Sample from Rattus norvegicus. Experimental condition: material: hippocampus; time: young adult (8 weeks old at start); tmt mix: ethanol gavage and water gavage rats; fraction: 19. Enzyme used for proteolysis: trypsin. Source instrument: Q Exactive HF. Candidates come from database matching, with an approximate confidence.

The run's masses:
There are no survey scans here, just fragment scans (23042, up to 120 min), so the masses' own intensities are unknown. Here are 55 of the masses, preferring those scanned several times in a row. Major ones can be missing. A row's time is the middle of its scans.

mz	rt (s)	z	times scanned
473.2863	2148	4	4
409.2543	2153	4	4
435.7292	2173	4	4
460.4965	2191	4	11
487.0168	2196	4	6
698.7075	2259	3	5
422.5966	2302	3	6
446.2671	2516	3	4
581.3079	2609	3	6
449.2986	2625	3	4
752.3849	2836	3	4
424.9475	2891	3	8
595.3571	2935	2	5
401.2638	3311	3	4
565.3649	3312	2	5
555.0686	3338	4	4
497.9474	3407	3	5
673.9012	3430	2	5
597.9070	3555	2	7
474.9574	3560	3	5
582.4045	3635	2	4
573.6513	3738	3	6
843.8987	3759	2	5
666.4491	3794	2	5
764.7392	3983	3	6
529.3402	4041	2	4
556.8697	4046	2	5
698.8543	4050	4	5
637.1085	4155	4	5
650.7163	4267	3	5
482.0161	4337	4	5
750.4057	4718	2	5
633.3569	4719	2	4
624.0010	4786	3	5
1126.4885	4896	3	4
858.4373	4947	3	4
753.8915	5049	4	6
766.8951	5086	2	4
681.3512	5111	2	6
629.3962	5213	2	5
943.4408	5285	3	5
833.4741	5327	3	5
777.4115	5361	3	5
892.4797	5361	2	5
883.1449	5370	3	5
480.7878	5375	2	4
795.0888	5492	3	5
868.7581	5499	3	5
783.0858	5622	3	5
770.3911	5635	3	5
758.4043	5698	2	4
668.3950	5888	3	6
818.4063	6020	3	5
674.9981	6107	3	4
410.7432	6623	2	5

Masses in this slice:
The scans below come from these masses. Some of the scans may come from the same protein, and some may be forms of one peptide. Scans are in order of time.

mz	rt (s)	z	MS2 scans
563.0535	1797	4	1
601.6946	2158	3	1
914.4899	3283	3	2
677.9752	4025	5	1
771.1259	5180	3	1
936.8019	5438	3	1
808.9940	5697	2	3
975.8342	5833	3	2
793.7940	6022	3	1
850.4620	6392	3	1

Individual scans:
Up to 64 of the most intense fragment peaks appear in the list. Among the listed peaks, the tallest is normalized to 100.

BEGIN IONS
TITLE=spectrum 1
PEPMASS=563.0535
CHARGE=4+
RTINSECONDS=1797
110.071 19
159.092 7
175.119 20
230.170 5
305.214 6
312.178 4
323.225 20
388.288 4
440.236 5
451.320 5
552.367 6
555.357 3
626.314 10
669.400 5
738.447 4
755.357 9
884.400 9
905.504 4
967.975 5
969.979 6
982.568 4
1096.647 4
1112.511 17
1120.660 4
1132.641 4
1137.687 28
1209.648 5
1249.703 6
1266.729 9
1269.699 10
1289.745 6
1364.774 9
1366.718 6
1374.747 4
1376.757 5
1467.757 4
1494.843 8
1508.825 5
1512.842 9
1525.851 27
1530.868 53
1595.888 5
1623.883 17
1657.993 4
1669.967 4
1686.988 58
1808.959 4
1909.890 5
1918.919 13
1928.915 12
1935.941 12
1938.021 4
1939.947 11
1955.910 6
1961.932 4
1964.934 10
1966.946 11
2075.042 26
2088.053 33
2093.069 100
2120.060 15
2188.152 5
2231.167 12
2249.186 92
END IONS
Proposed peptide: (+304.21)-RK(+304.21)EDEVEEWQHR
Estimated confidence: 0.99
Protein: Ezrin (Ezr, P31977)
Peaks accounted for:
* 175.12 = y1
* 312.18 = y2
* 440.24 = y3
* 626.31 = y4
* 755.36 = y5
* 884.40 = y6
* 1112.51 = y8
* 1137.69 = b4
* 1266.73 = b5
* 1494.84 = b7
* 1623.88 = b8
* 1938.02 = b10
* 1120.66 = b4-17
* 1249.70 = b5-17
* 1595.89 = a8
* 2249.19 = parent
* 110.07 = Imm-H
* 159.09 = Imm-W
* 305.21 = intact tag

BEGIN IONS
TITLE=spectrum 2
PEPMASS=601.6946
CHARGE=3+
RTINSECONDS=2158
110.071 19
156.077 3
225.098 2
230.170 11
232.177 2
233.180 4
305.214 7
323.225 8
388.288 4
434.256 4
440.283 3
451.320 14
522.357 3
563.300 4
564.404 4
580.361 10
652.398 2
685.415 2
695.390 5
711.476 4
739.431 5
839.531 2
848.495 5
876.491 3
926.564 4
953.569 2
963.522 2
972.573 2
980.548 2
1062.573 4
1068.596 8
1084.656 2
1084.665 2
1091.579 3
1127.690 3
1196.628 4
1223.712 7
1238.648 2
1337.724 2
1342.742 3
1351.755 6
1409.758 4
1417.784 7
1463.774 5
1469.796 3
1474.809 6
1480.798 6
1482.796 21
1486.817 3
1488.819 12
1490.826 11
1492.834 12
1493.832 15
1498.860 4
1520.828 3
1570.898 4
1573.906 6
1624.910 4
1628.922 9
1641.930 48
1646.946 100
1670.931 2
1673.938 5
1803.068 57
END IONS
Proposed peptide: (+304.21)-EEIK(+304.21)DEK(+304.21)
Estimated confidence: 0.90
Protein: Caldesmon 1 (Cald1, A0A8I6GCL3)
Peaks accounted for:
* 451.32 = y1
* 580.36 = y2
* 695.39 = y3
* 1127.69 = y4
* 685.42 = y6^2
* 434.26 = b1
* 563.30 = b2
* 1223.71 = b5
* 1803.07 = parent
* 305.21 = intact tag

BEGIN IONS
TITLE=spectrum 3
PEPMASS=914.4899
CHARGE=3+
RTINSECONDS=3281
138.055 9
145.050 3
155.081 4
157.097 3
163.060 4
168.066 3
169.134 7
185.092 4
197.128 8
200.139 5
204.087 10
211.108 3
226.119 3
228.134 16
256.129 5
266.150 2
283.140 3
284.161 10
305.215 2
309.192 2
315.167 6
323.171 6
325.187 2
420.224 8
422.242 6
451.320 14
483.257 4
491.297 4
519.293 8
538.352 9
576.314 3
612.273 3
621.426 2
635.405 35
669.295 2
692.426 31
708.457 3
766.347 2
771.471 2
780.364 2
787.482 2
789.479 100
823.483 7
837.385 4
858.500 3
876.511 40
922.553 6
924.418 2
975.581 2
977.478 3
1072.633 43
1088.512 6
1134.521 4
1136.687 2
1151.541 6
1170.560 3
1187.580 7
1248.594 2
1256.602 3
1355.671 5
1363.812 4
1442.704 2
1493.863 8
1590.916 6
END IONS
Proposed peptide: NLSPAPANSNQGPPPQVPVSPGPSK(+304.21)
Estimated confidence: 0.99
Protein: Endoplasmic reticulum junction formation protein lunapark (Lnpk, A6HMC2)
Peaks accounted for:
* 451.32 = y1
* 538.35 = y2
* 635.41 = y3
* 692.43 = y4
* 789.48 = y5
* 876.51 = y6
* 975.58 = y7
* 1072.63 = y8
* 1493.86 = y12
* 1590.92 = y13
* 228.13 = b2
* 315.17 = b3
* 483.26 = b5
* 1151.54 = b12
* 1248.59 = b13
* 1442.70 = b15
* 771.47 = y5-18
* 858.50 = y6-18
* 211.11 = b2-17
* 1134.52 = b12-17
* 200.14 = a2
* 155.08 = internal-GP
* 157.10 = internal-SP-28
* 169.13 = internal-VP-28
* 185.09 = internal-SP
* 197.13 = internal-VP
* 226.12 = internal-PQ
* 256.13 = internal-SPA
* 266.15 = internal-PAP
* 283.14 = internal-PAN
* 284.16 = internal-PVS
* 323.17 = internal-PPQ
* 325.19 = internal-PQV
* 420.22 = internal-PPPQ
* 422.24 = internal-PPQV
* 519.29 = internal-PPPQV
* 612.27 = internal-PANSNQ
* 305.22 = intact tag

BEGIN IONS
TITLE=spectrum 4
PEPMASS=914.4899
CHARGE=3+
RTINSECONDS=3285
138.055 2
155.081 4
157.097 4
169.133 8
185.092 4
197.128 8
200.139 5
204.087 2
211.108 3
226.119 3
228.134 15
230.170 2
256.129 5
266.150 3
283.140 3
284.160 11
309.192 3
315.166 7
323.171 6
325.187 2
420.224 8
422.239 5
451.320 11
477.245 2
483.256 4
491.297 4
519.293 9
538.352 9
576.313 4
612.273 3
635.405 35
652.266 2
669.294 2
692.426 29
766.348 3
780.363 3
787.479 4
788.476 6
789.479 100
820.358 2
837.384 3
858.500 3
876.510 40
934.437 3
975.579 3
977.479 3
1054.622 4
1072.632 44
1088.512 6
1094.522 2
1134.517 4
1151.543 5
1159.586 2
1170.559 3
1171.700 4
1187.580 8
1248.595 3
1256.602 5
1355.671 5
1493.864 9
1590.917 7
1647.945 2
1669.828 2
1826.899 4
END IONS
Same precursor as scan 3 and at about the same time. The peaks in common include that scan's y3, y4, y5, y6, y7, y8, y12 and y13.
Proposed peptide: NLSPAPANSNQGPPPQVPVSPGPSK(+304.21)
Estimated confidence: 0.99
Protein: Endoplasmic reticulum junction formation protein lunapark (Lnpk, A6HMC2)
Peaks accounted for:
* 451.32 = y1
* 538.35 = y2
* 635.41 = y3
* 692.43 = y4
* 789.48 = y5
* 876.51 = y6
* 975.58 = y7
* 1072.63 = y8
* 1171.70 = y9
* 1493.86 = y12
* 1590.92 = y13
* 1647.95 = y14
* 228.13 = b2
* 315.17 = b3
* 483.26 = b5
* 1094.52 = b11
* 1151.54 = b12
* 1248.60 = b13
* 1669.83 = b17
* 858.50 = y6-18
* 1054.62 = y8-18
* 211.11 = b2-17
* 1134.52 = b12-17
* 200.14 = a2
* 155.08 = internal-GP
* 157.10 = internal-SP-28
* 169.13 = internal-VP-28
* 185.09 = internal-SP
* 197.13 = internal-VP
* 226.12 = internal-PQ
* 256.13 = internal-SPA
* 266.15 = internal-PAP
* 283.14 = internal-PAN
* 284.16 = internal-PVS
* 323.17 = internal-PPQ
* 325.19 = internal-PQV
* 420.22 = internal-PPPQ
* 422.24 = internal-PPQV
* 519.29 = internal-PPPQV
* 612.27 = internal-PANSNQ

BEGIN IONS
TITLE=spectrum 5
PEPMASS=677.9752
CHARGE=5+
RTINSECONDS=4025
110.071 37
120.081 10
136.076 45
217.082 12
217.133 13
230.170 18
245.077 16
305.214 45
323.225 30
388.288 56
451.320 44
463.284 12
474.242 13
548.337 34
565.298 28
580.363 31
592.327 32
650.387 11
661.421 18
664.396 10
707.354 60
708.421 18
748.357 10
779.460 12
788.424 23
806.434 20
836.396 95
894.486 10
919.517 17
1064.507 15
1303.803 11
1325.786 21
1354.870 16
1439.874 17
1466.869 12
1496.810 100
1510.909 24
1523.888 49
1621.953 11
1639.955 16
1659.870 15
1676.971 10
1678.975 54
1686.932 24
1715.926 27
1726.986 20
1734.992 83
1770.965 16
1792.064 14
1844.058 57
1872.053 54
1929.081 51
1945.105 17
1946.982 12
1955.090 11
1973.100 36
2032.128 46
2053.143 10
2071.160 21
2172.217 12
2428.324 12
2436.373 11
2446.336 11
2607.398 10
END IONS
Proposed peptide: (+304.21)-GTEDELDK(+304.21)YSEALK(+304.21)DAQEK(+304.21)
Estimated confidence: 0.99
Protein: Tropomyosin alpha-1 chain (Tpm1, P04692)
Peaks accounted for:
* 451.32 = y1
* 580.36 = y2
* 708.42 = y3
* 779.46 = y4
* 894.49 = y5
* 1439.87 = y7
* 1510.91 = y8
* 1639.96 = y9
* 1726.99 = y10
* 463.28 = b2
* 592.33 = b3
* 707.35 = b4
* 836.40 = b5
* 1064.51 = b7
* 1496.81 = b8
* 1659.87 = b9
* 1946.98 = b12
* 2607.40 = b15
* 1621.95 = y9-18
* 1872.05 = y11-18
* 661.42 = internal-LDK(+304.21)
* 136.08 = Imm-Y
* 305.21 = intact tag

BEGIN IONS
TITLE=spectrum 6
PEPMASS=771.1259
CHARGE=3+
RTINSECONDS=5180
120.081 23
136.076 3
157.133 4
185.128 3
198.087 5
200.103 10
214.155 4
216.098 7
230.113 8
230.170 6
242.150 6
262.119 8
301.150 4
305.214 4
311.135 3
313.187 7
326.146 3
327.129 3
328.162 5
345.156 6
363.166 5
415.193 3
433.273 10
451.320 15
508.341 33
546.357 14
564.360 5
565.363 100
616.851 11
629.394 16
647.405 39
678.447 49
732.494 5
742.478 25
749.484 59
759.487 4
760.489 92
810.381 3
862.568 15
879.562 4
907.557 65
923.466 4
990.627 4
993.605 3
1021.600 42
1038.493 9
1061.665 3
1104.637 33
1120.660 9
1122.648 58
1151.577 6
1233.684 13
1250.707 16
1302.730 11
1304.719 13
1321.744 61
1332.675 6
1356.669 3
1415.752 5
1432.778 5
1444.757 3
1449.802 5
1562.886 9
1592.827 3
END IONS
Proposed peptide: (+304.21)-QLTIFNTQAQIAIGGK(+304.21)
Estimated confidence: 0.99
Protein: Neurexin-3 (Nrxn3, Q07310)
Peaks accounted for:
* 451.32 = y1
* 508.34 = y2
* 565.36 = y3
* 678.45 = y4
* 749.48 = y5
* 862.57 = y6
* 990.63 = y7
* 1061.67 = y8
* 433.27 = b1
* 546.36 = b2
* 647.41 = b3
* 760.49 = b4
* 907.56 = b5
* 1021.60 = b6
* 1122.65 = b7
* 1250.71 = b8
* 1321.74 = b9
* 1449.80 = b10
* 1562.89 = b11
* 629.39 = b3-18
* 742.48 = b4-18
* 1104.64 = b7-18
* 1233.68 = b8-17
* 1304.72 = b9-17
* 1432.78 = b10-17
* 732.49 = a4
* 879.56 = a5
* 993.61 = a6
* 157.13 = internal-IA-28
* 185.13 = internal-IA
* 198.09 = internal-NT-18
* 200.10 = internal-QA
* 214.16 = internal-QI-28
* 216.10 = internal-NT
* 230.11 = internal-TQ
* 242.15 = internal-QI
* 262.12 = internal-FN
* 301.15 = internal-TQA
* 313.19 = internal-AQI
* 328.16 = internal-QAQ
* 345.16 = internal-FNT-18
* 363.17 = internal-FNT
* 415.19 = internal-NTQA
* 120.08 = Imm-F
* 305.21 = intact tag

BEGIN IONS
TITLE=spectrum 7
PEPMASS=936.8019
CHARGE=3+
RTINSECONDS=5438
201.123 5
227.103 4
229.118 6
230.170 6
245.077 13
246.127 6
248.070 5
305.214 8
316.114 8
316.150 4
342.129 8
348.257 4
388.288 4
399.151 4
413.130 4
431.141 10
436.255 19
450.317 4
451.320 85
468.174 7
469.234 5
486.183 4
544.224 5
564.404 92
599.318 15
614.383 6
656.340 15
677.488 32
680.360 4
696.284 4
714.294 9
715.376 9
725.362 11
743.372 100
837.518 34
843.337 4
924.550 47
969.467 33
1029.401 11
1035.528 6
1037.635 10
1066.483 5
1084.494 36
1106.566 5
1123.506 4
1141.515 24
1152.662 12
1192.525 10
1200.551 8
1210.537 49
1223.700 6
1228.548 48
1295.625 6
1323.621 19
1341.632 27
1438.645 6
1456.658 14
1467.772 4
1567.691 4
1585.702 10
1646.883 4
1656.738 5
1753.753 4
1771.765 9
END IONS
Proposed peptide: (+304.21)-MYGSPEDGSIDEADLSC(+57.02)ILK(+304.21)
Estimated confidence: 0.99
Protein: Lysophosphatidylcholine acyltransferase 1 (Lpcat1, Q1HAQ0)
Peaks accounted for:
* 451.32 = y1
* 564.40 = y2
* 677.49 = y3
* 837.52 = y4
* 924.55 = y5
* 1037.64 = y6
* 1152.66 = y7
* 1223.70 = y8
* 1467.77 = y10
* 436.26 = b1
* 599.32 = b2
* 656.34 = b3
* 743.37 = b4
* 969.47 = b6
* 1084.49 = b7
* 1141.52 = b8
* 1228.55 = b9
* 1341.63 = b10
* 1456.66 = b11
* 1585.70 = b12
* 1656.74 = b13
* 1771.77 = b14
* 725.36 = b4-18
* 1066.48 = b7-18
* 1123.51 = b8-18
* 1210.54 = b9-18
* 1323.62 = b10-18
* 1438.65 = b11-18
* 1567.69 = b12-18
* 1753.75 = b14-18
* 715.38 = a4
* 1200.55 = a9
* 201.12 = internal-SI
* 227.10 = internal-PE
* 229.12 = internal-ID
* 245.08 = internal-ED
* 248.07 = internal-SC(+57.02)
* 316.11 = internal-DEA
* 316.15 = internal-SID
* 342.13 = internal-PED
* 399.15 = internal-PEDG
* 431.14 = internal-DEAD
* 486.18 = internal-PEDGS
* 305.21 = intact tag

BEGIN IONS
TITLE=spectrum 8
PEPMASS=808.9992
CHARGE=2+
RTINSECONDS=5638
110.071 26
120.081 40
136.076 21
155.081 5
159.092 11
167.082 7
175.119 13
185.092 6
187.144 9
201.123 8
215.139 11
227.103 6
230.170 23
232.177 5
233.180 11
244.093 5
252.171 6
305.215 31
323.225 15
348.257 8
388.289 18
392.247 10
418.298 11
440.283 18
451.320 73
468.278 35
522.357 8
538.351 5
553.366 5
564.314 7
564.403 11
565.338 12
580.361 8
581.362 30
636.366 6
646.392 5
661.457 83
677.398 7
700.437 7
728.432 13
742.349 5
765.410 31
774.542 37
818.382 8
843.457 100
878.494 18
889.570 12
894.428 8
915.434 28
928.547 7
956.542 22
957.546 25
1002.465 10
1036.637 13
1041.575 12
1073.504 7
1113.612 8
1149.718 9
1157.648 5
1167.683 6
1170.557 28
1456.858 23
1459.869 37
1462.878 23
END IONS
Proposed peptide: (+304.21)-YLFDLPLK(+304.21)
Estimated confidence: 0.99
Protein: Leucine rich repeats and calponin homology domain containing 2 (Lrch2, A0ABK0LZI9)
Peaks accounted for:
* 451.32 = y1
* 564.40 = y2
* 661.46 = y3
* 774.54 = y4
* 889.57 = y5
* 1036.64 = y6
* 1149.72 = y7
* 468.28 = b1
* 581.36 = b2
* 728.43 = b3
* 843.46 = b4
* 956.54 = b5
* 440.28 = a1
* 553.37 = a2
* 700.44 = a3
* 928.55 = a5
* 120.08 = Imm-F
* 136.08 = Imm-Y
* 305.22 = intact tag
* 957.55 = b5 M+1

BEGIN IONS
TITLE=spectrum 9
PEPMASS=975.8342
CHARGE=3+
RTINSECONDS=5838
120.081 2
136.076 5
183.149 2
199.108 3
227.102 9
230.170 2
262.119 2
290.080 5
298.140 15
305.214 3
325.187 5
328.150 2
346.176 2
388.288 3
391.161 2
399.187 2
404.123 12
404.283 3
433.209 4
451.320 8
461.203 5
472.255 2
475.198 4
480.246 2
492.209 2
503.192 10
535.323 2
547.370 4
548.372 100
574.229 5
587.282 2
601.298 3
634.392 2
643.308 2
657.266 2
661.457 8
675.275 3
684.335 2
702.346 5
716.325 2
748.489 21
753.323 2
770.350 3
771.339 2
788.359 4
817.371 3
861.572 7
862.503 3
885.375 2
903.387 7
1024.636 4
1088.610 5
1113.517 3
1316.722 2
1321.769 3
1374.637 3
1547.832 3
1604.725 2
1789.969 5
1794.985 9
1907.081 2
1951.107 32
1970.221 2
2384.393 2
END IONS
Proposed peptide: C(+57.02)ENVATLDPINFETPEAYISLPK(+304.21)
Estimated confidence: 0.99
Protein: Neurexin-3 (Nrxn3, Q07310)
Peaks accounted for:
* 451.32 = y1
* 548.37 = y2
* 661.46 = y3
* 748.49 = y4
* 861.57 = y5
* 1024.64 = y6
* 1321.77 = y9
* 290.08 = b2
* 404.12 = b3
* 503.19 = b4
* 574.23 = b5
* 675.28 = b6
* 788.36 = b7
* 903.39 = b8
* 1113.52 = b10
* 1374.64 = b12
* 1604.73 = b14
* 657.27 = b6-18
* 770.35 = b7-18
* 771.34 = b7-17
* 885.38 = b8-18
* 475.20 = a4
* 199.11 = internal-TP
* 227.10 = internal-PE
* 262.12 = internal-NF
* 298.14 = internal-PEA
* 325.19 = internal-PIN
* 328.15 = internal-ETP
* 391.16 = internal-NFE
* 399.19 = internal-TPEA
* 461.20 = internal-PEAY
* 472.26 = internal-PINF
* 492.21 = internal-NFET
* 601.30 = internal-PINFE
* 702.35 = internal-PINFET
* 120.08 = Imm-F
* 136.08 = Imm-Y
* 305.21 = intact tag

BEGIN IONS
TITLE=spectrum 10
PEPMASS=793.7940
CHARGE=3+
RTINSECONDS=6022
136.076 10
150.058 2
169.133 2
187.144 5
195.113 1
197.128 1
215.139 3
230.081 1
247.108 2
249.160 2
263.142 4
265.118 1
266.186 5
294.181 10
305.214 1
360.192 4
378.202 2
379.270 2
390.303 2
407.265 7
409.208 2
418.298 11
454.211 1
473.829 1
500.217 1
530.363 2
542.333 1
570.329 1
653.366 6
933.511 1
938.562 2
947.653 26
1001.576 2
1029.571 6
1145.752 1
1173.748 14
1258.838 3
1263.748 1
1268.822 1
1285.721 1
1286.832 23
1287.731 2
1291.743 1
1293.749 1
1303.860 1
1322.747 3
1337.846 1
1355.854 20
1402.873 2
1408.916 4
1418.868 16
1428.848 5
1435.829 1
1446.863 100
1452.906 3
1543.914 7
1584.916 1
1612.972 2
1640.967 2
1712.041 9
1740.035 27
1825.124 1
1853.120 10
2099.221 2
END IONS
Proposed peptide: (+304.21)-LPK(+304.21)PELC(+57.02)PPVLYTLM
Estimated confidence: 0.99
Protein: Protein-tyrosine kinase 2-beta (Ptk2b, P70600)
Peaks accounted for:
* 150.06 = y1
* 263.14 = y2
* 933.51 = y8
* 418.30 = b1
* 947.65 = b3
* 1173.75 = b5
* 1286.83 = b6
* 1446.86 = b7
* 1543.91 = b8
* 1640.97 = b9
* 1740.04 = b10
* 1853.12 = b11
* 1268.82 = b6-18
* 1428.85 = b7-18
* 2099.22 = b13-18
* 390.30 = a1
* 1145.75 = a5
* 1258.84 = a6
* 1418.87 = a7
* 1612.97 = a9
* 1712.04 = a10
* 1825.12 = a11
* 169.13 = internal-PV-28
* 187.14 = internal-TL-28
* 195.11 = internal-PP
* 197.13 = internal-PV
* 215.14 = internal-TL
* 247.11 = internal-YT-18
* 265.12 = internal-YT
* 294.18 = internal-PPV
* 360.19 = internal-LYT-18
* 378.20 = internal-LYT
* 407.27 = internal-PPVL
* 454.21 = internal-C(+57.02)PPV
* 500.22 = internal-PELC(+57.02)
* 530.36 = internal-PK(+304.21)
* 570.33 = internal-PPVLY
* 1029.57 = internal-PK(+304.21)PELC(+57.02)
* 136.08 = Imm-Y
* 305.21 = intact tag

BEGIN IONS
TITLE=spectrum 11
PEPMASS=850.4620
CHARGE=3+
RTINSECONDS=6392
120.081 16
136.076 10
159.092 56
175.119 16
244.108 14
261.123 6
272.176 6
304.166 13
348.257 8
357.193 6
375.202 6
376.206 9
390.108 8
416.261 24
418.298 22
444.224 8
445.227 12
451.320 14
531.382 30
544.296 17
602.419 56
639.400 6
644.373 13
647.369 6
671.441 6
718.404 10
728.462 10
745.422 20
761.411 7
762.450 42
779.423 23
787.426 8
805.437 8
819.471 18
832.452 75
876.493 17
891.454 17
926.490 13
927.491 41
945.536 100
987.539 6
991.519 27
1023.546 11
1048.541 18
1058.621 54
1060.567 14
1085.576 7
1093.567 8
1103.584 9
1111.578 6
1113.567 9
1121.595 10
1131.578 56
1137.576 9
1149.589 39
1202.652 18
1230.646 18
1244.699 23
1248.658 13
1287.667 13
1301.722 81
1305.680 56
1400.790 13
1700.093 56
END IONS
Proposed peptide: (+304.21)-ILAC(+57.02)GGDGTVGWILSTLDQLR
Estimated confidence: 0.99
Protein: Diacylglycerol kinase zeta (Dgkz, O08560)
Peaks accounted for:
* 175.12 = y1
* 416.26 = y3
* 644.37 = y5
* 745.42 = y6
* 832.45 = y7
* 945.54 = y8
* 1058.62 = y9
* 1244.70 = y10
* 1301.72 = y11
* 1400.79 = y12
* 418.30 = b1
* 531.38 = b2
* 602.42 = b3
* 762.45 = b4
* 819.47 = b5
* 876.49 = b6
* 991.52 = b7
* 1048.54 = b8
* 1149.59 = b9
* 1248.66 = b10
* 1305.68 = b11
* 1131.58 = b9-18
* 1230.65 = b10-18
* 1287.67 = b11-18
* 1121.60 = a9
* 244.11 = internal-GW
* 357.19 = internal-GWI
* 390.11 = internal-C(+57.02)GGD
* 444.22 = internal-TVGW
* 159.09 = Imm-W

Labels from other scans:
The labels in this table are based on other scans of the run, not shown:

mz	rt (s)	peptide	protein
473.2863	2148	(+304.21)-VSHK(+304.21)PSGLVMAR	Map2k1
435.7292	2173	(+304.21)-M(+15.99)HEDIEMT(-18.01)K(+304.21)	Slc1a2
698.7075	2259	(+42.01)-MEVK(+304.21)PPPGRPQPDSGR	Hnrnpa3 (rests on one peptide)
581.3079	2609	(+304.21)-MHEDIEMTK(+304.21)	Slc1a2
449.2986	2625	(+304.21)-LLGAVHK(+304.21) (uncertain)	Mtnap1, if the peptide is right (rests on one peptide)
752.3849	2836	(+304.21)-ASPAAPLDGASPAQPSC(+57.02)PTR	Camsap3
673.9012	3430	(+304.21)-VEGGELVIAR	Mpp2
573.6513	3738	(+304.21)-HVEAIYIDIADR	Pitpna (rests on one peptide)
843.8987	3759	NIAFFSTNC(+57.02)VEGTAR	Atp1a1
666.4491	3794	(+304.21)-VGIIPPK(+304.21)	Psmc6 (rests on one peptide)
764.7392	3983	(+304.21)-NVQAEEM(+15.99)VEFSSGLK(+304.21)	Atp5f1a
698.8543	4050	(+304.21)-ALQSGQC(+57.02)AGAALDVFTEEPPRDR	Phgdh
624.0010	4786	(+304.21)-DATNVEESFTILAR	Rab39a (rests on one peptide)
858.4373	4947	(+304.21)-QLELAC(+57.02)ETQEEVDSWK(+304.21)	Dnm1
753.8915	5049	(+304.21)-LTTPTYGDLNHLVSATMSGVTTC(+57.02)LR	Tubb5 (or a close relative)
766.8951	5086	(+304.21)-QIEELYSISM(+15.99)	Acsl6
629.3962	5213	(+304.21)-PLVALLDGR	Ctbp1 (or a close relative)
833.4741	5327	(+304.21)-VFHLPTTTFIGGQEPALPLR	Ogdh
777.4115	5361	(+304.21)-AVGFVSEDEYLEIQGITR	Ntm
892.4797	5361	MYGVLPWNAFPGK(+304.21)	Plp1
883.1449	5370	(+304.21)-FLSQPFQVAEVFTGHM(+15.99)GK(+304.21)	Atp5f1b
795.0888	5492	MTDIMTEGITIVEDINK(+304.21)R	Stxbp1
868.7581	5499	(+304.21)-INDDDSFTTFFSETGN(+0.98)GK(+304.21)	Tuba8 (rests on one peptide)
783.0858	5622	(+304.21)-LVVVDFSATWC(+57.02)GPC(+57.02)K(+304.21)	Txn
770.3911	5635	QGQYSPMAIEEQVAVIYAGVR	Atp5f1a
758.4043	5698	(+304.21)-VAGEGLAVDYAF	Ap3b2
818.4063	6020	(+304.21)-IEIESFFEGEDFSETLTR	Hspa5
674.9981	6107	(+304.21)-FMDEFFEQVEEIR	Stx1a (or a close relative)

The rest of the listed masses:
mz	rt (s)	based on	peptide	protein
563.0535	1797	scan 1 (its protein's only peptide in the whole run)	(+304.21)-RK(+304.21)EDEVEEWQHR	Ezr (rests on one peptide)
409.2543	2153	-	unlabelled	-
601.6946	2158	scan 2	(+304.21)-EEIK(+304.21)DEK(+304.21)	Cald1
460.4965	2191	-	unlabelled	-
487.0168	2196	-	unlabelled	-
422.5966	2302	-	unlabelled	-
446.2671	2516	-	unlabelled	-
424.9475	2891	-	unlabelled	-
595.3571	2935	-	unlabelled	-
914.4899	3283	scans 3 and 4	NLSPAPANSNQGPPPQVPVSPGPSK(+304.21)	Lnpk
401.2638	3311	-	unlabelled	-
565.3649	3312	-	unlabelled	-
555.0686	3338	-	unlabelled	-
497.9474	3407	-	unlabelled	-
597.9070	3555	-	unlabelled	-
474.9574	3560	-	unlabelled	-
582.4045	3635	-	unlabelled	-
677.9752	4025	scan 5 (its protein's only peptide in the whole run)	(+304.21)-GTEDELDK(+304.21)YSEALK(+304.21)DAQEK(+304.21)	Tpm1 (rests on one peptide)
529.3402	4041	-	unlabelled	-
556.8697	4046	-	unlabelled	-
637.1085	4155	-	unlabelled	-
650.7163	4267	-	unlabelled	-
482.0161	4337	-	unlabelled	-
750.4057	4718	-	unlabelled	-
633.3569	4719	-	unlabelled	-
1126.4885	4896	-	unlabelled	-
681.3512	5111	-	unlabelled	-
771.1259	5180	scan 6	(+304.21)-QLTIFNTQAQIAIGGK(+304.21)	Nrxn3
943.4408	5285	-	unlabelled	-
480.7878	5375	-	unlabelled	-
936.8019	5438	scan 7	(+304.21)-MYGSPEDGSIDEADLSC(+57.02)ILK(+304.21)	Lpcat1
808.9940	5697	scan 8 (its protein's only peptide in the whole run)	(+304.21)-YLFDLPLK(+304.21)	Lrch2 (rests on one peptide)
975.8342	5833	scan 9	C(+57.02)ENVATLDPINFETPEAYISLPK(+304.21)	Nrxn3
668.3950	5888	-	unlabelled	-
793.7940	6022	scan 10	(+304.21)-LPK(+304.21)PELC(+57.02)PPVLYTLM	Ptk2b
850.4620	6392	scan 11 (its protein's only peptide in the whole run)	(+304.21)-ILAC(+57.02)GGDGTVGWILSTLDQLR	Dgkz (rests on one peptide)
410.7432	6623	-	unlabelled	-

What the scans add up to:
- Scans 6 and 9: 2 peptides of Neurexin-3 (Nrxn3, Q07310). These scans cover residues 444-466 and 1242-1257 of its 1578 residues.